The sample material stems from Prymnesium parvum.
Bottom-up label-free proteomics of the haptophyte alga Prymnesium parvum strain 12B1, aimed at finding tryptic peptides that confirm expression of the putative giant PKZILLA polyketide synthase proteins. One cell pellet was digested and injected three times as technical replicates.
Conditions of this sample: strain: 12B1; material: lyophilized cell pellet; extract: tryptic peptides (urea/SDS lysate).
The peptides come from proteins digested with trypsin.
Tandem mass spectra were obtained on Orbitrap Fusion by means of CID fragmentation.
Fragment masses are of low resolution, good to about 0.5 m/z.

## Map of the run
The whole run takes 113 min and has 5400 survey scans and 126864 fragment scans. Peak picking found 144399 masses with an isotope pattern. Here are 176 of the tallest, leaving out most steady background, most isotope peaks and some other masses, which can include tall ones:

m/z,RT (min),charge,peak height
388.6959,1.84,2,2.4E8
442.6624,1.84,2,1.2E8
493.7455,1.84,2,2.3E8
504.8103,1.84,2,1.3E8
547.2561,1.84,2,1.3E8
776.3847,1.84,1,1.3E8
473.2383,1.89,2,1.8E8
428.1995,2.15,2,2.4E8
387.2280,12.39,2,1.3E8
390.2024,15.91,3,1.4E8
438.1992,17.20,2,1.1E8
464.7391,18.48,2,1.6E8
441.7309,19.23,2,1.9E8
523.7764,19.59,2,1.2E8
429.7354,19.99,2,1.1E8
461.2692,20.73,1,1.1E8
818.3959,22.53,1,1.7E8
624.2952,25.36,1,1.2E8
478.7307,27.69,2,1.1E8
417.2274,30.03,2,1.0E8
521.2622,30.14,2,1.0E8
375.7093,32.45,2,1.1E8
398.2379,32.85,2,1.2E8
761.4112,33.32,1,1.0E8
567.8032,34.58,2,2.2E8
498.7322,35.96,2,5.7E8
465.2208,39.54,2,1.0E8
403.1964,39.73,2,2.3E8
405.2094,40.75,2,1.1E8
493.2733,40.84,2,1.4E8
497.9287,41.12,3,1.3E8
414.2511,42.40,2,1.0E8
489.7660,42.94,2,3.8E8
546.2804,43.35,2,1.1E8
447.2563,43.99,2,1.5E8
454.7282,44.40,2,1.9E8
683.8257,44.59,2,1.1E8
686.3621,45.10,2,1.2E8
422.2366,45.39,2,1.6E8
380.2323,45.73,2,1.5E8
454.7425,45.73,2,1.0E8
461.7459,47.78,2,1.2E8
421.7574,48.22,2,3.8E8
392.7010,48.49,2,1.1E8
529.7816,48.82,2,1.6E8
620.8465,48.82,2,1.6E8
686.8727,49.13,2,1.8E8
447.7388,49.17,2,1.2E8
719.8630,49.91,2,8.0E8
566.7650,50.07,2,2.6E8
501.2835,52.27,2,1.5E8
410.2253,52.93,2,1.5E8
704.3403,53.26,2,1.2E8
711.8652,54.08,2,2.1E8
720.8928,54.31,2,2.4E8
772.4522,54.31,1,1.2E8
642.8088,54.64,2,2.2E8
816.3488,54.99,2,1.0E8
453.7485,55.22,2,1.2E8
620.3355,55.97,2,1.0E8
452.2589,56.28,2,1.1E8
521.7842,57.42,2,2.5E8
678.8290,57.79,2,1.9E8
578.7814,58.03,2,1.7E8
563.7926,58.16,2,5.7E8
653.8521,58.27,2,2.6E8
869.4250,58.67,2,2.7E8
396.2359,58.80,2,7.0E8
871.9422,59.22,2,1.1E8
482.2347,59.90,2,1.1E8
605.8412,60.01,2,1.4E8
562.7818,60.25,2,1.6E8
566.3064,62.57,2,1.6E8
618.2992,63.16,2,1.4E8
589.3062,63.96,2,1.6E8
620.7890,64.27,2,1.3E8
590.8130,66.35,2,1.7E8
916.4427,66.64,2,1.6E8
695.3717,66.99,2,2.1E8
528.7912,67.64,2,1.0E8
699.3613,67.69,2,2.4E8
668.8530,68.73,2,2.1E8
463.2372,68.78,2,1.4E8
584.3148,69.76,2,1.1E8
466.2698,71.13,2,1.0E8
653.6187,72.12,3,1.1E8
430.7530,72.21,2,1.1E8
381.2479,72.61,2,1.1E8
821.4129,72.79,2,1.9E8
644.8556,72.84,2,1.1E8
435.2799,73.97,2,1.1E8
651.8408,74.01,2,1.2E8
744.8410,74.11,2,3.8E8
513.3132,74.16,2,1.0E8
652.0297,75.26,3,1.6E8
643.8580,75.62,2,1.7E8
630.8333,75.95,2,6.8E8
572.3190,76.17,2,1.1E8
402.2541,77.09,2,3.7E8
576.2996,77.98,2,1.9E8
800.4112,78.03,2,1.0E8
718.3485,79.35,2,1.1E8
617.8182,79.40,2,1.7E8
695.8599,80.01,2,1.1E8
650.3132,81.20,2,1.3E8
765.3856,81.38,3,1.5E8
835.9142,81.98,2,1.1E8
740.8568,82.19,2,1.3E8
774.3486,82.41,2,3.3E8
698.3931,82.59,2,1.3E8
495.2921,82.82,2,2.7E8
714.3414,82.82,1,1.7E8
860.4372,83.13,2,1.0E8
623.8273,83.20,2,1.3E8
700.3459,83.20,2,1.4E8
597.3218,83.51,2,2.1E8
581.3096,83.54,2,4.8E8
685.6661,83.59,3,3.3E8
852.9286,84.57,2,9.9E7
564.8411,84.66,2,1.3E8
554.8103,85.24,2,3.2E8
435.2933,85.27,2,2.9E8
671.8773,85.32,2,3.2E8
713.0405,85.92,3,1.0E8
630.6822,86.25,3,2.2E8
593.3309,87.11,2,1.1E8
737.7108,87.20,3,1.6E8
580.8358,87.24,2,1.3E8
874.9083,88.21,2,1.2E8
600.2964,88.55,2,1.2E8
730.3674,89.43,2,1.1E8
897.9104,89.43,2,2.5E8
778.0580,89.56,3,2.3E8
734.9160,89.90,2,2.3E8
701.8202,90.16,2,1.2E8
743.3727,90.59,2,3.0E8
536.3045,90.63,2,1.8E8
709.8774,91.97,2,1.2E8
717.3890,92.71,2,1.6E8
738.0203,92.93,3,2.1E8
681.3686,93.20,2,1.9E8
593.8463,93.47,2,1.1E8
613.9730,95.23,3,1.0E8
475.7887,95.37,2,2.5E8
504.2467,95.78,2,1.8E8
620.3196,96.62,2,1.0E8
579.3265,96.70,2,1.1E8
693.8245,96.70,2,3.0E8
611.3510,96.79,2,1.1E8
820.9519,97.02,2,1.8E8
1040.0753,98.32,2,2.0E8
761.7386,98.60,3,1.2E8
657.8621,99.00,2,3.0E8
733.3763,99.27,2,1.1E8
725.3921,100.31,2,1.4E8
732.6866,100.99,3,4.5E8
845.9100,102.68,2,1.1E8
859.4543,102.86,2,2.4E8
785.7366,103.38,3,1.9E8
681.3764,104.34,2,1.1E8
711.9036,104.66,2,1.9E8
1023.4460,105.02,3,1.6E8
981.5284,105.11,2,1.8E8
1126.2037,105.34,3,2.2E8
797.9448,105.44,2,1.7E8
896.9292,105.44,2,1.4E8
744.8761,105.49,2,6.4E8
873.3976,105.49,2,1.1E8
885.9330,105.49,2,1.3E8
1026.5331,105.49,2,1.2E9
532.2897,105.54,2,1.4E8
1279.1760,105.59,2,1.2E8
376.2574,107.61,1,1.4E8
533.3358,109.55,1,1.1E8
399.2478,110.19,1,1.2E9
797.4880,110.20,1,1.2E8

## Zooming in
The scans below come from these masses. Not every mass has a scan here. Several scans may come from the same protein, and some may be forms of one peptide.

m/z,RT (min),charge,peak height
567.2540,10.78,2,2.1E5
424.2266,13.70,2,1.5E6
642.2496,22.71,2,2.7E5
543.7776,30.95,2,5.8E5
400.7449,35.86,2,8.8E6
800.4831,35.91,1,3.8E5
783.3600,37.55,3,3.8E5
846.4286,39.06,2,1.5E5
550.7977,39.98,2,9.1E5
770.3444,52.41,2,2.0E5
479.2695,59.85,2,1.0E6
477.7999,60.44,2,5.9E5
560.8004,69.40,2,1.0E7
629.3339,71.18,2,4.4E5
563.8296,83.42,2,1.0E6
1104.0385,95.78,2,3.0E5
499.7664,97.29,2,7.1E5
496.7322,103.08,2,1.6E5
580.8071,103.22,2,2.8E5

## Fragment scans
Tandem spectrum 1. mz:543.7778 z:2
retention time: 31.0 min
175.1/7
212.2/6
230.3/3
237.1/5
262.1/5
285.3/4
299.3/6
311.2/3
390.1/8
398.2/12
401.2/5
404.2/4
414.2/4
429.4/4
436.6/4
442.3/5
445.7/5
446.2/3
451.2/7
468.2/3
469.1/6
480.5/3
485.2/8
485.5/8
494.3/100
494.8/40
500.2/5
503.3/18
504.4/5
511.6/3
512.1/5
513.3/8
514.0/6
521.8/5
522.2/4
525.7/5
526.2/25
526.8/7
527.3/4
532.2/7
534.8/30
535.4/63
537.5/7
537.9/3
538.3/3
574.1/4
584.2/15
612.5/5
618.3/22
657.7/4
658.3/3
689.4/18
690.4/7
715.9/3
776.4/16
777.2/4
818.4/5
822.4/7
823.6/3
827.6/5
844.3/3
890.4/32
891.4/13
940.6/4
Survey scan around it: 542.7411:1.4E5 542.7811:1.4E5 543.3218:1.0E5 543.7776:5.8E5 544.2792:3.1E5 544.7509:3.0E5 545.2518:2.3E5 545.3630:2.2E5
Assigned peaks: 175.1 [y1 +R]; 262.1 [y2 +S]; 390.1 [y3 +Q]; 503.3 [y4 +L]; 618.3 [y5 +D]; 689.4 [y6 +A]; 776.4 [y7 +S]; 890.4 [y8 +N]; 494.3 [y9++ +P]; 311.2 [b3 +VPN]; 398.2 [b4 +S]; 584.2 [b6 +AD]; 451.2 [b5-H2O]; 534.8 [prec-H2O++]; 504.4 [y4 isotope]; 690.4 [y6 isotope]; 891.4 [y8 isotope]
Potential peptides:
* VPNSADLQSR (0.99)

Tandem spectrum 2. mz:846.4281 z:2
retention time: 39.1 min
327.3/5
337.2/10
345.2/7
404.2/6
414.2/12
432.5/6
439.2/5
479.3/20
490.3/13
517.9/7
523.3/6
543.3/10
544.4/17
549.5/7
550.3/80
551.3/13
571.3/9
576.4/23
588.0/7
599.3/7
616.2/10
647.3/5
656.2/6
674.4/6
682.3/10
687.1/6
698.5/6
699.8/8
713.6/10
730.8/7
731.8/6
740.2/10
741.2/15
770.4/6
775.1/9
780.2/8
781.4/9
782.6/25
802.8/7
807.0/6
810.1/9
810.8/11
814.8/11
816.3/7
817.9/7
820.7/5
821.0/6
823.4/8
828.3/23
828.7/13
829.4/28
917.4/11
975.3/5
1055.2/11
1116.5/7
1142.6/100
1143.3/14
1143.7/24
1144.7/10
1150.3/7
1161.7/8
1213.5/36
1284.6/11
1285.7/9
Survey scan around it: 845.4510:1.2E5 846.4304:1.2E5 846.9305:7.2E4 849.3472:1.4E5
Assigned peaks: 576.4 [y6]; 523.3 [y11++]; 1142.6 [y12 +P]; 1213.5 [y13 +A]; 1284.6 [y14 +A]; 337.2 [b4]; 550.3 [b7 +AAA]; 1116.5 [b13]; 479.3 [y5 or b6]; 551.3 [b7 isotope]; 1285.7 [y14 isotope]
Potential peptides:
* APPAAAAPEPTAAPSTSGK (0.99)

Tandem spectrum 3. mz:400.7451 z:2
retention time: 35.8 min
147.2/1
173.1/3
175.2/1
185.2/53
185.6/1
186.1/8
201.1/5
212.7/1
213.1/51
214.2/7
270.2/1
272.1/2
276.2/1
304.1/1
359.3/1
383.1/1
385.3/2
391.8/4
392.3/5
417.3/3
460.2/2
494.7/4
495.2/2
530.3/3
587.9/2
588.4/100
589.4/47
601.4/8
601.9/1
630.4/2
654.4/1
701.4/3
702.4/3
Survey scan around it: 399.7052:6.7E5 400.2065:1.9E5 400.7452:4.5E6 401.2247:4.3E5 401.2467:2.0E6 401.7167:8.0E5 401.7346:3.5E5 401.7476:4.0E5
Assigned peaks: 588.4 [y6]; 701.4 [y7 +I]; 213.1 [b2 +VI]; 185.2 [a2]; 391.8 [prec-H2O++]; 589.4 [y6 isotope]
Potential peptides:
* VIGAALEK (0.98)

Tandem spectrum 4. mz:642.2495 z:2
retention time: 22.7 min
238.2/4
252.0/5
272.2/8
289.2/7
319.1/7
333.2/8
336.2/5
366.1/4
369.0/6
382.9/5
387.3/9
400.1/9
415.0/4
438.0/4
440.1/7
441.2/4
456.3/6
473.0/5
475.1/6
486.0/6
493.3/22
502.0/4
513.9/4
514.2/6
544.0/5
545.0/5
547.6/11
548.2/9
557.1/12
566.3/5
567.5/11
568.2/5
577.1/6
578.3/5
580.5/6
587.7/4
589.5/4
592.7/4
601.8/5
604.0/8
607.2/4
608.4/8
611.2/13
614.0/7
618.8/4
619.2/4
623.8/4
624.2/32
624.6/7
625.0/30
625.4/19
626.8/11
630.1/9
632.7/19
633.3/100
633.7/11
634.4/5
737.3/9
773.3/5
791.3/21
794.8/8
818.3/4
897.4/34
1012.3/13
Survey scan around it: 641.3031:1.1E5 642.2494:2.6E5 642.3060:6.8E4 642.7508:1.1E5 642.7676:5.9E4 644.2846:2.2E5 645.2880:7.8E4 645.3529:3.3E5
Assigned peaks: 333.2 [y3 +GTR]; 493.3 [y4 +C(+57.02)]; 608.4 [y5 +D]; 737.3 [y6 +E]; 897.4 [y7 +C(+57.02)]; 1012.3 [y8 +D]; 557.1 [y9++ +T]; 272.2 [b3 +LGT]; 387.3 [b4 +D]; 791.3 [b7 +C(+57.02)ED]; 773.3 [b7-H2O]; 633.3 [prec-H2O++]
Potential peptides:
* LGTDC(+57.02)EDC(+57.02)GTR (0.99)

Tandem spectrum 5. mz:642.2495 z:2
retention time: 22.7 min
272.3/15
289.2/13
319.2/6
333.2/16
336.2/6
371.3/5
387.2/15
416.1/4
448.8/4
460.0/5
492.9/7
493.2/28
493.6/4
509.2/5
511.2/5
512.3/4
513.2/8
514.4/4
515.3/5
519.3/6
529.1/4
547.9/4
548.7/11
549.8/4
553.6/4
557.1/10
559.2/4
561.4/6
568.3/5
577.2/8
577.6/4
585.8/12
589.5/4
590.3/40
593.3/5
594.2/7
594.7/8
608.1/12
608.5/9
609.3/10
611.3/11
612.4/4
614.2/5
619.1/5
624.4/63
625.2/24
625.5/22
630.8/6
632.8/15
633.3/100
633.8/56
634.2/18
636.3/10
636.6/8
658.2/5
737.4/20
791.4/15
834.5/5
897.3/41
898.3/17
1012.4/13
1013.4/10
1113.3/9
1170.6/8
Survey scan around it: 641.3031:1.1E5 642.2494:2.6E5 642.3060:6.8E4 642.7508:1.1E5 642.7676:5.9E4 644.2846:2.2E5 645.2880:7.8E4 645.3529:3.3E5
Same precursor as scan 4 and at about the same time. The peaks in common include that scan's b3, b4, b7, y3, y4, y6, y7 and y8.
Assigned peaks: 333.2 [y3 +GTR]; 493.2 [y4 +C(+57.02)]; 737.4 [y6 +ED]; 897.3 [y7 +C(+57.02)]; 1012.4 [y8 +D]; 1113.3 [y9 +T]; 1170.6 [y10 +G]; 585.8 [y10++]; 272.3 [b3 +LGT]; 387.2 [b4 +D]; 791.4 [b7 +C(+57.02)ED]; 590.3 [y5-H2O]; 658.2 [b6-H2O]; 519.3 [a5]; 633.3 [prec-H2O++]; 898.3 [y7 isotope]; 1013.4 [y8 isotope]
Potential peptides:
* LGTDC(+57.02)EDC(+57.02)GTR (0.99)

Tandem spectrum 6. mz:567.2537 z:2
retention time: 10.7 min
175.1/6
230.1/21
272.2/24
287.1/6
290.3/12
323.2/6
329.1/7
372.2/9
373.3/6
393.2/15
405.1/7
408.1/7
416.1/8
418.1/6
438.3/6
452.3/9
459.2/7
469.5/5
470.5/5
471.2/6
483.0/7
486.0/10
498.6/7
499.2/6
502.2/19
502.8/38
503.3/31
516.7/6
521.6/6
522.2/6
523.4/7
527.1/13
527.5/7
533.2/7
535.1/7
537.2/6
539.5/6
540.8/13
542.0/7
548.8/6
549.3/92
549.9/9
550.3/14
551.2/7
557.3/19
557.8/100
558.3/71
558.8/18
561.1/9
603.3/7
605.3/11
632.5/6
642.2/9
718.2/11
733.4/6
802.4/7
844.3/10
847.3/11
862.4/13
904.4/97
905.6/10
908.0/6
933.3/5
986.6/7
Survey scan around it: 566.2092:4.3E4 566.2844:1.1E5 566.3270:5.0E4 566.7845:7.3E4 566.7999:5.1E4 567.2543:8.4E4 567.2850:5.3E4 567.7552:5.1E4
Assigned peaks: 175.1 [y1 +R]; 272.2 [y2 +P]; 502.2 [y4 +TE]; 603.3 [y5 +T]; 718.2 [y6 +D]; 847.3 [y7 +E]; 904.4 [y8 +G]; 516.7 [y9++ +Q]; 230.1 [b2 +TQ]; 287.1 [b3 +G]; 416.1 [b4 +E]; 733.4 [b7 +DTT]; 862.4 [b8 +E]; 844.3 [b8-H2O]; 557.8 [prec-H2O++]; 905.6 [y8 isotope]
Potential peptides:
* TQGEDTTEPR (0.99)

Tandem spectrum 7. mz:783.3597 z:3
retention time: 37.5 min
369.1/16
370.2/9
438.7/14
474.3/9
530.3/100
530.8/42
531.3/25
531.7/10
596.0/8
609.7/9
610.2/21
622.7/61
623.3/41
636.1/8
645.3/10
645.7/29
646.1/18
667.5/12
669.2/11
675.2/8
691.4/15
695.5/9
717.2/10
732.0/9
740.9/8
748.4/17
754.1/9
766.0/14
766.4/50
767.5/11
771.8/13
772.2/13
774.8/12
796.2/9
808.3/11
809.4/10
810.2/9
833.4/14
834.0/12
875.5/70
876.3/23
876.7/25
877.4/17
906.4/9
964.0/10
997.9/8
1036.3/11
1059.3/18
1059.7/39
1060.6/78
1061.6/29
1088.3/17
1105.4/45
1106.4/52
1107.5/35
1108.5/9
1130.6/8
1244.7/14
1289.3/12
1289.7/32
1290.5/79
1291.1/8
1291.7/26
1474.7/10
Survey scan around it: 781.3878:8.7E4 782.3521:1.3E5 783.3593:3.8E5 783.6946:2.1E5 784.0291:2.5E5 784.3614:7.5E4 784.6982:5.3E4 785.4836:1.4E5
Assigned peaks: no ion series assigned
Potential peptides: not identified

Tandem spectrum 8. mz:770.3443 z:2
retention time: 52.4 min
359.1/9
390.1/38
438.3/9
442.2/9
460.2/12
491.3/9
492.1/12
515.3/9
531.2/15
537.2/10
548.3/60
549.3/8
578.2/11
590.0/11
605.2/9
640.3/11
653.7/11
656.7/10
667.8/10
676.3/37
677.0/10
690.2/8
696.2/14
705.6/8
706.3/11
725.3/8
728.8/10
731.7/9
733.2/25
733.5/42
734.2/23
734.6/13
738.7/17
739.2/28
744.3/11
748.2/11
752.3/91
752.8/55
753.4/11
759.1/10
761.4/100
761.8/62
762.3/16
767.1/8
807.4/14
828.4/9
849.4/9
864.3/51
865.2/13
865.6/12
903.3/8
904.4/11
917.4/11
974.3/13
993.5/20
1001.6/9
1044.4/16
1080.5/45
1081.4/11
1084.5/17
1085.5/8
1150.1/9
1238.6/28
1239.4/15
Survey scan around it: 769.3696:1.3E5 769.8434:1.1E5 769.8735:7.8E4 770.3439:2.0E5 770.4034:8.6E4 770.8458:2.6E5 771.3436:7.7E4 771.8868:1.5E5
Assigned peaks: 390.1 [y4]; 491.3 [y5 +T]; 548.3 [y6 +G]; 733.5 [y8 +GQ]; 993.5 [y10 +EM]; 1080.5 [y11 +S]; 1238.6 [y13 +GT]; 359.1 [b4]; 460.2 [b5 +T]; 807.4 [b8 +SEM]; 442.2 [b5-H2O]; 974.3 [b10-H2O]; 676.3 [y7 or b7]; 864.3 [y9 or b9]; 761.4 [prec-H2O++]; 549.3 [y6 isotope]; 1081.4 [y11 isotope]; 1239.4 [y13 isotope]
Potential peptides:
* MGLGTSEMGQGTGASR (0.99)

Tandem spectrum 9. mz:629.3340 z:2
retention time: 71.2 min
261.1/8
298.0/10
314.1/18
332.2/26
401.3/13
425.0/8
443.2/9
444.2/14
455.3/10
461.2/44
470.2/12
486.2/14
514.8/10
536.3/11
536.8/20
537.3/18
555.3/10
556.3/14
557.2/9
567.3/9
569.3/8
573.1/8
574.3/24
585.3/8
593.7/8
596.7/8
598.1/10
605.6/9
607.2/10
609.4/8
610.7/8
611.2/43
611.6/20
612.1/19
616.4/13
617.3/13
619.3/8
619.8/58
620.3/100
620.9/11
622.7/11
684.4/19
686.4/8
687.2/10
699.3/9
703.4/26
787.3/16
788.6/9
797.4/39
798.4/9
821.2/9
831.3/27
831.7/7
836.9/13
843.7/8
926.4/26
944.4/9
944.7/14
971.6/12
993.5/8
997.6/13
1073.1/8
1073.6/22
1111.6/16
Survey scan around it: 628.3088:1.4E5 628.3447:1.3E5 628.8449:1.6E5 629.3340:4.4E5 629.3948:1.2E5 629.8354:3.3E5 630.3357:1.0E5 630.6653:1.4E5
Assigned peaks: 261.1 [y2 +NK]; 332.2 [y3 +A]; 461.2 [y4 +E]; 574.3 [y5 +I]; 703.4 [y6 +E]; 831.3 [y7 +Q]; 1073.6 [y9 +EL]; 593.7 [y10++ +L]; 314.1 [b3 +ALE]; 555.3 [b5 +LQ]; 684.4 [b6 +E]; 797.4 [b7 +I]; 997.6 [b9 +EA]; 1111.6 [b10 +N]; 443.2 [y4-H2O]; 686.4 [y6-NH3]; 537.3 [b5-H2O or y9++]; 620.3 [prec-H2O++]; 798.4 [b7 isotope]
Potential peptides:
* ALELQEIEANK (0.99)

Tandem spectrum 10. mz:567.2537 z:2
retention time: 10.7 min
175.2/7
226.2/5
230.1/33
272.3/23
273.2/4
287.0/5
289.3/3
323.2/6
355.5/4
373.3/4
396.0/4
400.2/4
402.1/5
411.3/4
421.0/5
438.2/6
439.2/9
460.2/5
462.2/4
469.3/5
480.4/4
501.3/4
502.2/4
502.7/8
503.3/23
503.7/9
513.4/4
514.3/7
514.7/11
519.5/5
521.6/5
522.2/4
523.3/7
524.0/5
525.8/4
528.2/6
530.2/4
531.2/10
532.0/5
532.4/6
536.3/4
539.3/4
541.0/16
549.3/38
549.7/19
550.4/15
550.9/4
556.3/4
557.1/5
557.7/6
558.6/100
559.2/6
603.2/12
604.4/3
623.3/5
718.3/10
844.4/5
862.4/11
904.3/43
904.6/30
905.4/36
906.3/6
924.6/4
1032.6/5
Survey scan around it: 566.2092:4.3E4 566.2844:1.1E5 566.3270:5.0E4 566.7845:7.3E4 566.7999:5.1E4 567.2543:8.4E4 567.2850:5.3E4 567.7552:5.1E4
Same precursor as scan 6 and at about the same time. Recurring here: scan 6's b3, b8, y1, y2, y4, y5, y6 and y8.
Assigned peaks: 175.2 [y1 +R]; 272.3 [y2 +P]; 502.2 [y4 +TE]; 603.2 [y5 +T]; 718.3 [y6 +D]; 904.3 [y8 +GE]; 1032.6 [y9 +Q]; 230.1 [b2 +TQ]; 287.0 [b3 +G]; 531.2 [b5 +ED]; 862.4 [b8 +TTE]; 513.4 [b5-H2O]; 514.3 [b5-NH3]; 844.4 [b8-H2O]; 503.3 [a5]; 558.6 [prec-H2O++]
Potential peptides:
* TQGEDTTEPR (0.99)

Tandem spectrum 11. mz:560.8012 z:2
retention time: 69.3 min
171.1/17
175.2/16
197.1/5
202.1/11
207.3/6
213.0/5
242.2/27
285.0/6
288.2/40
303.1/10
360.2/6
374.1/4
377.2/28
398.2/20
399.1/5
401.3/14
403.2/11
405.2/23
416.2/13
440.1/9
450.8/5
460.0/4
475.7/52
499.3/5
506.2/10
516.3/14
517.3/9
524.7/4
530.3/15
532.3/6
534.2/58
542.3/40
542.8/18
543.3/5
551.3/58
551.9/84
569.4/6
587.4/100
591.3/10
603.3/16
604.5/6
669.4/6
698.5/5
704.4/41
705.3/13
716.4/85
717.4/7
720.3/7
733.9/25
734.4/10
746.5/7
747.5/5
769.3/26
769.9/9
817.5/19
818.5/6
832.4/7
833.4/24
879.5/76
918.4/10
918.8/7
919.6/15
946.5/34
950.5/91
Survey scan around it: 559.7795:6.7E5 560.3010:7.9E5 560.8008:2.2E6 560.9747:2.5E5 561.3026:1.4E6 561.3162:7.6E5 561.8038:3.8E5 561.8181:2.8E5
Assigned peaks: 175.2 [y1 +R]; 288.2 [y2 +L]; 403.2 [y3 +D]; 516.3 [y4 +L]; 603.3 [y5 +S]; 704.4 [y6 +T]; 817.5 [y7 +L]; 918.4 [y8 +T]; 202.1 [b2 +NS]; 303.1 [b3 +T]; 416.2 [b4 +L]; 517.3 [b5 +T]; 717.4 [b7 +SL]; 832.4 [b8 +D]; 285.0 [b3-H2O]; 398.2 [b4-H2O]; 551.3 [prec-H2O++]; 399.1 [b4-H2O isotope]; 604.5 [y5 isotope]; 705.3 [y6 isotope]; 818.5 [y7 isotope]
Potential peptides:
* NSTLTSLDLR selected as M+1 (0.99)

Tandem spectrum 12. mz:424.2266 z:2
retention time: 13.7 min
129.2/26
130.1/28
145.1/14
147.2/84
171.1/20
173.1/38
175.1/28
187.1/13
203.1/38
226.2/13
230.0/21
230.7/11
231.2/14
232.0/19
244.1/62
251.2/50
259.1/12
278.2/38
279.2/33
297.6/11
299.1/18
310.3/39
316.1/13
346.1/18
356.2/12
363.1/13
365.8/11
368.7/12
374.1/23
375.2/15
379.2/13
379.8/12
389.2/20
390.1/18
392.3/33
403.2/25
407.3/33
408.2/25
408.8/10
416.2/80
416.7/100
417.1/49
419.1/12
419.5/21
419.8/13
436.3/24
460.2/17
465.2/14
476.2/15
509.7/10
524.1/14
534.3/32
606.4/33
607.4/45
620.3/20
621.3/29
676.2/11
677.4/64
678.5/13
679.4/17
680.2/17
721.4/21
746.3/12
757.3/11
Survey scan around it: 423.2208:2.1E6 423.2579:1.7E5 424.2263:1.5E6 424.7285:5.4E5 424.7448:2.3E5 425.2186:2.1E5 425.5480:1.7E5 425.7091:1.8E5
Assigned peaks: no ion series assigned
Potential peptides: no reliable match

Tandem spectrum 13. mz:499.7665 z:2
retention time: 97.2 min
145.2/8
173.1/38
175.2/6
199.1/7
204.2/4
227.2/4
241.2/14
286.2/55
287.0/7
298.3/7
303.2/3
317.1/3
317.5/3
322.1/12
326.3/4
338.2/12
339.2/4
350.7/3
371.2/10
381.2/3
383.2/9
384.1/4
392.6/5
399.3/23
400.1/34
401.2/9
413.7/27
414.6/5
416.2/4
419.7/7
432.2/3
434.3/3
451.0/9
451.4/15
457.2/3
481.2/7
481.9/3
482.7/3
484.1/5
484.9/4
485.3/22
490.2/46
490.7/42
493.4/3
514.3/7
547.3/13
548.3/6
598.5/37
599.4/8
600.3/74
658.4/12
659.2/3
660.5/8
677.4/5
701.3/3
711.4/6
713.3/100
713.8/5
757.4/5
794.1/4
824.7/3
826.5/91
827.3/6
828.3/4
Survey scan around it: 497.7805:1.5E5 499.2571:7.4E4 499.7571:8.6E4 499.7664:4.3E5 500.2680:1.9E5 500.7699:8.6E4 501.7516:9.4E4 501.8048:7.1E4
Assigned peaks: 175.2 [y1 +R]; 322.1 [y2 +F]; 485.3 [y3 +Y]; 600.3 [y4 +D]; 713.3 [y5 +L]; 826.5 [y6 +L]; 413.7 [y6++]; 173.1 [b2 +TA]; 286.2 [b3 +L]; 399.3 [b4 +L]; 514.3 [b5 +D]; 677.4 [b6 +Y]; 381.2 [b4-H2O]; 145.2 [a2]; 490.7 [prec-H2O++]; 827.3 [y6 isotope]
Potential peptides:
* TALLDYFR (0.99)

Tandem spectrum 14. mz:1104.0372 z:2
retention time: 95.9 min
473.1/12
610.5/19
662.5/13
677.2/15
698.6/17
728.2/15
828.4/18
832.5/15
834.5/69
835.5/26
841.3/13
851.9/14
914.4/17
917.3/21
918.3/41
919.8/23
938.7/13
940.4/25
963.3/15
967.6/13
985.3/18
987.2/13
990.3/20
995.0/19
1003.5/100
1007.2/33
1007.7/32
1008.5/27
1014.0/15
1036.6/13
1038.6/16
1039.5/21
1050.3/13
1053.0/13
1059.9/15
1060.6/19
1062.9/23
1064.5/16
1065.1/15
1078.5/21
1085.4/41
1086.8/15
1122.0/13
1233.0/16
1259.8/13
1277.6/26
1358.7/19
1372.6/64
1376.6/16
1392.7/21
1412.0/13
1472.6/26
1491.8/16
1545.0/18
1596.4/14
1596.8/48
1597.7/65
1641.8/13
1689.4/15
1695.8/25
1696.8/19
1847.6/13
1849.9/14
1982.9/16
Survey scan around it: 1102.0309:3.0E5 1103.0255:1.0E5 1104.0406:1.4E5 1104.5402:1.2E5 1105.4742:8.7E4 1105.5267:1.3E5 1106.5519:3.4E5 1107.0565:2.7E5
Assigned peaks: 834.5 [y8]; 963.3 [y9 +E]; 1277.6 [y12 +SLN]; 1392.7 [y13 +D]; 1596.8 [y15 +GF]; 1695.8 [y16 +V]; 1003.5 [y19++ +PNV]; 1372.6 [b13]; 835.5 [y8 isotope]; 1696.8 [y16 isotope]
Potential peptides:
* AEPNVVGFDSLNEPSVGYVGR selected as M+1 (0.90)

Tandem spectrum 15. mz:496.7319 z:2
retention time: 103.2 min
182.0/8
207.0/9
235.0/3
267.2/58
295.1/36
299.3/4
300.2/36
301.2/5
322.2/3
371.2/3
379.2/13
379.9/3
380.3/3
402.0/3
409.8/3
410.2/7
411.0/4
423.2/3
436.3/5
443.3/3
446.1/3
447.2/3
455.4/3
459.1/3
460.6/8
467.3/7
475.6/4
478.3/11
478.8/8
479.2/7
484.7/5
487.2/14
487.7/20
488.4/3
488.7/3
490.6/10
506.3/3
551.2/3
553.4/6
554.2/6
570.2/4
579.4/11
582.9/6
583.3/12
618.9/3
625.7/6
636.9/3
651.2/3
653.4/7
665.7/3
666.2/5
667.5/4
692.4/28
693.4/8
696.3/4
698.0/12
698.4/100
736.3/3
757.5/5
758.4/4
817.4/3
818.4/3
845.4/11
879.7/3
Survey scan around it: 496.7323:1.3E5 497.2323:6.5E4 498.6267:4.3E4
Assigned peaks: 322.2 [y2 +FR]; 436.3 [y3 +N]; 583.3 [y4 +F]; 698.4 [y5 +D]; 845.4 [y6 +F]; 295.1 [b2 +FF]; 410.2 [b3 +D]; 818.4 [b6 +FNF]; 653.4 [b5-H2O]; 267.2 [a2]; 487.7 [prec-H2O++]
Potential peptides:
* FFDFNFR (0.98)

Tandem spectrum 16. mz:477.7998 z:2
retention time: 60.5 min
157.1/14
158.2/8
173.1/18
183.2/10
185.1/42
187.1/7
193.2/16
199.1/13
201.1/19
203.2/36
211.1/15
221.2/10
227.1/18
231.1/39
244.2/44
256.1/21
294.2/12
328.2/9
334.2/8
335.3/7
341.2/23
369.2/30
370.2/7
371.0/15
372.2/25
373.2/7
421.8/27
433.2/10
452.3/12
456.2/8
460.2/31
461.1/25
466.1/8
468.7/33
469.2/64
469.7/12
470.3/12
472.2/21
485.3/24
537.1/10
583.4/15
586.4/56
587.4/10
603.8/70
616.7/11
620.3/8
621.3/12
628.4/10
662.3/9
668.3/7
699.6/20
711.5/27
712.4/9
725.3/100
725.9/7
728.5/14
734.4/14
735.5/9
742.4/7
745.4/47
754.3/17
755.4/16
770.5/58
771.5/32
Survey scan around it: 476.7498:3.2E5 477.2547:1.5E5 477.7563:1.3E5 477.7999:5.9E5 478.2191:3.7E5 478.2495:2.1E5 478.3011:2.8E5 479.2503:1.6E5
Assigned peaks: 244.2 [y2 +PK]; 372.2 [y3 +Q]; 485.3 [y4 +L]; 586.4 [y5 +T]; 699.6 [y6 +L]; 770.5 [y7 +A]; 185.1 [b2 +LA]; 256.1 [b3 +A]; 369.2 [b4 +L]; 583.4 [b6 +TL]; 711.5 [b7 +Q]; 227.1 [y2-NH3]; 452.3 [b5-H2O]; 157.1 [a2]; 468.7 [prec-H2O++]; 370.2 [b4 isotope]; 373.2 [y3 isotope]; 587.4 [y5 isotope]; 712.4 [b7 isotope]; 771.5 [y7 isotope]
Potential peptides:
* LAALTLQPK (0.99)

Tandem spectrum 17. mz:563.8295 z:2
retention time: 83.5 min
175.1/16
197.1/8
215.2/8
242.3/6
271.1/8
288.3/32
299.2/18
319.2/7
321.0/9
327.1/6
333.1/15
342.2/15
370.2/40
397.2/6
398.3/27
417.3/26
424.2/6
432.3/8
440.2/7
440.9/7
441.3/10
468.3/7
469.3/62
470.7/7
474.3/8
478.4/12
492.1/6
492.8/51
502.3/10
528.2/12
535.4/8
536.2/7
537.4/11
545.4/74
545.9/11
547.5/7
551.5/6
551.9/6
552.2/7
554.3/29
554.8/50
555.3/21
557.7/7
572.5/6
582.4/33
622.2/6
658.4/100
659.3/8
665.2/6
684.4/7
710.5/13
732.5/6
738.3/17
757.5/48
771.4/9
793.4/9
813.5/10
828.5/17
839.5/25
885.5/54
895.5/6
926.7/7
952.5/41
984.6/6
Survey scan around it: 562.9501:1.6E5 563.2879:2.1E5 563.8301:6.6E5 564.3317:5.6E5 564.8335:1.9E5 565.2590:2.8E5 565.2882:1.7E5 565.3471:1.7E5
Assigned peaks: 175.1 [y1 +R]; 288.3 [y2 +L]; 417.3 [y3 +E]; 545.4 [y4 +Q]; 658.4 [y5 +L]; 757.5 [y6 +V]; 828.5 [y7 +A]; 885.5 [y8 +G]; 984.6 [y9 +V]; 492.8 [y9++]; 242.3 [b3 +AAV]; 299.2 [b4 +G]; 370.2 [b5 +A]; 469.3 [b6 +V]; 582.4 [b7 +L]; 710.5 [b8 +Q]; 839.5 [b9 +E]; 952.5 [b10 +L]; 441.3 [a6]; 528.2 [y4-NH3 or y10++]; 554.8 [prec-H2O++]; 659.3 [y5 isotope]
Potential peptides:
* AAVGAVLQELR (0.99)

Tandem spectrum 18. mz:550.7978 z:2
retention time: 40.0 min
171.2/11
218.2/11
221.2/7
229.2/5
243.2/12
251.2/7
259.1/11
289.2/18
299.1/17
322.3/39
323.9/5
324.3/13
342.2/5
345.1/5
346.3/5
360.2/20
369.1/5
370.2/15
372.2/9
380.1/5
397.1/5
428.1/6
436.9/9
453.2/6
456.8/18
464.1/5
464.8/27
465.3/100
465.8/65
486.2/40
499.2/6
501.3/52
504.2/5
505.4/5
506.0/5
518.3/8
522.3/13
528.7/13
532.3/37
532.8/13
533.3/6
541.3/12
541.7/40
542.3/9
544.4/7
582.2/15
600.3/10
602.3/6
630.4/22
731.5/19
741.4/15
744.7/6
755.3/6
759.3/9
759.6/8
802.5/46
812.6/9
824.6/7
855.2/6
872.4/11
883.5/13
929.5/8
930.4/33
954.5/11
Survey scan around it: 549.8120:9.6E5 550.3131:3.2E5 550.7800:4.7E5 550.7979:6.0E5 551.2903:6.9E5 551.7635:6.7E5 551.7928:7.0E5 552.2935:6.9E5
Assigned peaks: 218.2 [y2 +AK]; 289.2 [y3 +A]; 360.2 [y4 +A]; 602.3 [y6 +EL]; 731.5 [y7 +E]; 802.5 [y8 +A]; 930.4 [y9 +Q]; 465.8 [y9++]; 171.2 [b2 +AV]; 299.1 [b3 +Q]; 370.2 [b4 +A]; 499.2 [b5 +E]; 741.4 [b7 +EL]; 883.5 [b9 +AA]; 954.5 [b10 +A]; 600.3 [a6]; 541.7 [prec-H2O++]
Potential peptides:
* AVQAEELAAAK (0.99)

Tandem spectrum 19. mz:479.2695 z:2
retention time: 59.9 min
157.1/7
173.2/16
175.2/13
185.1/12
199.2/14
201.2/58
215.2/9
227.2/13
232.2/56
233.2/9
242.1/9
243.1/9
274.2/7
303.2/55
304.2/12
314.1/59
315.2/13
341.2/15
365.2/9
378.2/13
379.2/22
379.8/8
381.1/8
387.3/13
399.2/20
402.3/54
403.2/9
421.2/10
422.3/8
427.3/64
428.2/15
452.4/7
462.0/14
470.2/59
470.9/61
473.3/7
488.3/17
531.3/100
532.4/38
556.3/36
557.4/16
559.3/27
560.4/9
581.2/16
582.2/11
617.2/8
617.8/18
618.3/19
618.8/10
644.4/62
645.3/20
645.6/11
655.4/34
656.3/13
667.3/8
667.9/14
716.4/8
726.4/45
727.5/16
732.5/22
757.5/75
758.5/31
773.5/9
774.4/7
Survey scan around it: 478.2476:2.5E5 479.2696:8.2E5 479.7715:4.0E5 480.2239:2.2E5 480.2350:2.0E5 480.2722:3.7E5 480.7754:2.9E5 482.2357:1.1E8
Assigned peaks: 175.2 [y1 +R]; 232.2 [y2 +G]; 303.2 [y3 +A]; 402.3 [y4 +V]; 531.3 [y5 +E]; 644.4 [y6 +L]; 757.5 [y7 +L]; 379.2 [y7++]; 201.2 [b2 +AE]; 314.1 [b3 +L]; 427.3 [b4 +L]; 556.3 [b5 +E]; 655.4 [b6 +V]; 726.4 [b7 +A]; 157.1 [y1-H2O]; 215.2 [y2-NH3]; 173.2 [a2]; 470.2 [prec-H2O++]; 403.2 [y4 isotope]; 428.2 [b4 isotope]; 532.4 [y5 isotope]; 557.4 [b5 isotope]; 645.3 [y6 isotope]; 656.3 [b6 isotope]; 727.5 [b7 isotope]; 758.5 [y7 isotope]
Potential peptides:
* AELLEVAGR (0.99)

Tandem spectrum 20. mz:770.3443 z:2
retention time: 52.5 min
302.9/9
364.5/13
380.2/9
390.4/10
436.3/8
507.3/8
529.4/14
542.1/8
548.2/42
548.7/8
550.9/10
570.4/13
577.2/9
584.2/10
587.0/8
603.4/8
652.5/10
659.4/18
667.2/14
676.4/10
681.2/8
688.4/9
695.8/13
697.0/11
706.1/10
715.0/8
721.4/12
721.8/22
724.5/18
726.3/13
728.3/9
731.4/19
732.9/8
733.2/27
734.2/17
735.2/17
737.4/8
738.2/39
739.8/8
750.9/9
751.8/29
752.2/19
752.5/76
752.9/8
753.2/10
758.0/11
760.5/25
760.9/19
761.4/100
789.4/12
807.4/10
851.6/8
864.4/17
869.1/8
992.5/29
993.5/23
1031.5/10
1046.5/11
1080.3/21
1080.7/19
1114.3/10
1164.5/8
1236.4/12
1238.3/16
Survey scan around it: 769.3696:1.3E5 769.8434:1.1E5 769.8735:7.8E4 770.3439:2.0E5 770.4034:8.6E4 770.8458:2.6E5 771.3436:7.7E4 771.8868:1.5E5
Same precursor as scan 8 and at about the same time. Shared peaks include scan 8's b8, y6, y8, y11 and y13.
Assigned peaks: 548.2 [y6]; 733.2 [y8 +GQ]; 1080.3 [y11 +SEM]; 1238.3 [y13 +GT]; 807.4 [b8]; 992.5 [b10 +GQ]; 1164.5 [y12-NH3]; 789.4 [b8-H2O]; 676.4 [y7 or b7]; 864.4 [y9 or b9]; 761.4 [prec-H2O++]
Potential peptides:
* MGLGTSEMGQGTGASR (0.99)

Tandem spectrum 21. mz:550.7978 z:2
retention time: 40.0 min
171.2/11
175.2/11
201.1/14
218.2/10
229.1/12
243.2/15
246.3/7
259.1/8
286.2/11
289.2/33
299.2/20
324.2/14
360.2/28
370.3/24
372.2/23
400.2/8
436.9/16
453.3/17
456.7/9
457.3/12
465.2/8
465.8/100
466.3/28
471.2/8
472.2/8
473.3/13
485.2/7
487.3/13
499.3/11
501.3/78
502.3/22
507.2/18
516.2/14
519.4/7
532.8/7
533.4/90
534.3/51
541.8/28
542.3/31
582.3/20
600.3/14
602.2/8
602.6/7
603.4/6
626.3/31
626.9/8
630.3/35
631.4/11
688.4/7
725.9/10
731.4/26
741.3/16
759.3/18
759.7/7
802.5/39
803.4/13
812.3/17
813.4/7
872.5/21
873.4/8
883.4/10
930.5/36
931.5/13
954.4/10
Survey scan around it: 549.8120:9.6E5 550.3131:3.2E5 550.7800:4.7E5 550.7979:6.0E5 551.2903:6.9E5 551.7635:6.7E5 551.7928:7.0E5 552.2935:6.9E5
The same precursor as scan 18 and at about the same time. The peaks in common include scan 18's y2, y3, y4, y6, y7, y8, y9 and y9++.
Assigned peaks: 218.2 [y2 +AK]; 289.2 [y3 +A]; 360.2 [y4 +A]; 473.3 [y5 +L]; 602.2 [y6 +E]; 731.4 [y7 +E]; 802.5 [y8 +A]; 930.5 [y9 +Q]; 465.8 [y9++]; 171.2 [b2 +AV]; 299.2 [b3 +Q]; 370.3 [b4 +A]; 499.3 [b5 +E]; 741.3 [b7 +EL]; 812.3 [b8 +A]; 883.4 [b9 +A]; 954.4 [b10 +A]; 471.2 [a5]; 600.3 [a6]; 542.3 [prec-H2O++]; 803.4 [y8 isotope]; 813.4 [b8 isotope]; 931.5 [y9 isotope]
Potential peptides:
* AVQAEELAAAK (0.99)

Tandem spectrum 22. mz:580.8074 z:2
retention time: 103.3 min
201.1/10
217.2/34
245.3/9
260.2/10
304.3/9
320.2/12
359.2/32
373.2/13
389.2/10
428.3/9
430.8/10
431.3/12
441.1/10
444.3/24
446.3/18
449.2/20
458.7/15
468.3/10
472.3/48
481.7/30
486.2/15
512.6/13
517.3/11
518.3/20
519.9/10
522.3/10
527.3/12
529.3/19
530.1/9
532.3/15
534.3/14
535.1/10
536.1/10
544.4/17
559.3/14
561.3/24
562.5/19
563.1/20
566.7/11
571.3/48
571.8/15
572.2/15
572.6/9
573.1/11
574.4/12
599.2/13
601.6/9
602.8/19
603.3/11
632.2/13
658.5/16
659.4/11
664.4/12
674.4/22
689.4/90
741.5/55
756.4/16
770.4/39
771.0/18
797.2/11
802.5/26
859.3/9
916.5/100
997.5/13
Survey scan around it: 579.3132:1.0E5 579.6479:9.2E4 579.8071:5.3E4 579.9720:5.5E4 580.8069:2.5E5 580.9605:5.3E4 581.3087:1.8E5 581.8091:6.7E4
Assigned peaks: 260.2 [y2 +LK]; 446.3 [y3 +W]; 561.3 [y4 +D]; 632.2 [y5 +A]; 689.4 [y6 +G]; 802.5 [y7 +L]; 916.5 [y8 +N]; 245.3 [b2 +ML]; 359.2 [b3 +N]; 472.3 [b4 +L]; 529.3 [b5 +G]; 428.3 [y3-H2O]; 997.5 [b9-NH3]; 217.2 [a2]; 444.3 [a4]; 571.3 [prec-H2O++]; 530.1 [b5 isotope]
Potential peptides:
* MLNLGADWLK (0.99)

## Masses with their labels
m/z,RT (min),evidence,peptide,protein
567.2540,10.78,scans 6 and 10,TQGEDTTEPR,Cilia- and flagella-associated protein 251 (A0AB34K5Z7)
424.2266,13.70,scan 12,unknown,-
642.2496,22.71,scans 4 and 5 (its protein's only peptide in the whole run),LGTDC(+57.02)EDC(+57.02)GTR,Uncharacterized protein (A0AB34IXI0) (rests on one peptide)
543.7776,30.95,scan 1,VPNSADLQSR,ubiquitinyl hydrolase 1 (A0AB34J6H3)
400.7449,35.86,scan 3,VIGAALEK,COR domain-containing protein (A0AB34IR96)
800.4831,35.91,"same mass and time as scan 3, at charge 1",VIGAALEK,COR domain-containing protein (A0AB34IR96)
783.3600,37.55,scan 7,unknown,-
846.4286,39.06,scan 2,APPAAAAPEPTAAPSTSGK,COR domain-containing protein (A0AB34IR96)
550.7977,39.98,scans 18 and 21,AVQAEELAAAK,COR domain-containing protein (A0AB34IR96)
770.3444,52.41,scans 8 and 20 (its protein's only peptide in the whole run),MGLGTSEMGQGTGASR,Tic22-like family protein (A0AB34JLH2) (rests on one peptide)
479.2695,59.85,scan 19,AELLEVAGR,COR domain-containing protein (A0AB34IR96)
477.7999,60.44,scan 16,LAALTLQPK,ubiquitinyl hydrolase 1 (A0AB34J6H3)
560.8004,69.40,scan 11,NSTLTSLDLR selected as M+1,COR domain-containing protein (A0AB34IR96)
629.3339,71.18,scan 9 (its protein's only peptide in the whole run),ALELQEIEANK,Pre-mRNA-splicing factor RBM22 (A0AB34K1M0) (rests on one peptide)
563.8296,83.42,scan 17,AAVGAVLQELR,ubiquitinyl hydrolase 1 (A0AB34J6H3)
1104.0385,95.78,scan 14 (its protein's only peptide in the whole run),AEPNVVGFDSLNEPSVGYVGR selected as M+1,Uncharacterized protein (A0AB34II13) (rests on one peptide)
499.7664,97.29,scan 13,TALLDYFR,ubiquitinyl hydrolase 1 (A0AB34J6H3)
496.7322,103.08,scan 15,FFDFNFR,Cilia- and flagella-associated protein 251 (A0AB34K5Z7)
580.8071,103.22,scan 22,MLNLGADWLK,ubiquitinyl hydrolase 1 (A0AB34J6H3)

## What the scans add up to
- Scans 1, 13, 16, 17 and 22: 5 peptides of ubiquitinyl hydrolase 1 (AB1Y20_005685, A0AB34J6H3). These scans cover residues 623-630, 2141-2150, 2687-2696, 3494-3504 and 3774-3782 of its 4619 residues.
- Scans 2, 3, 11, 18, 19 and 21: 5 peptides of COR domain-containing protein (AB1Y20_012397, A0AB34IR96). These scans cover residues 51-58, 339-348, 1099-1109, 1117-1135 and 1359-1367 of its 1596 residues.
- Scans 6, 10 and 15: 2 peptides of Cilia- and flagella-associated protein 251 (AB1Y20_009940, A0AB34K5Z7). These scans cover residues 286-292 and 730-739 of its 888 residues.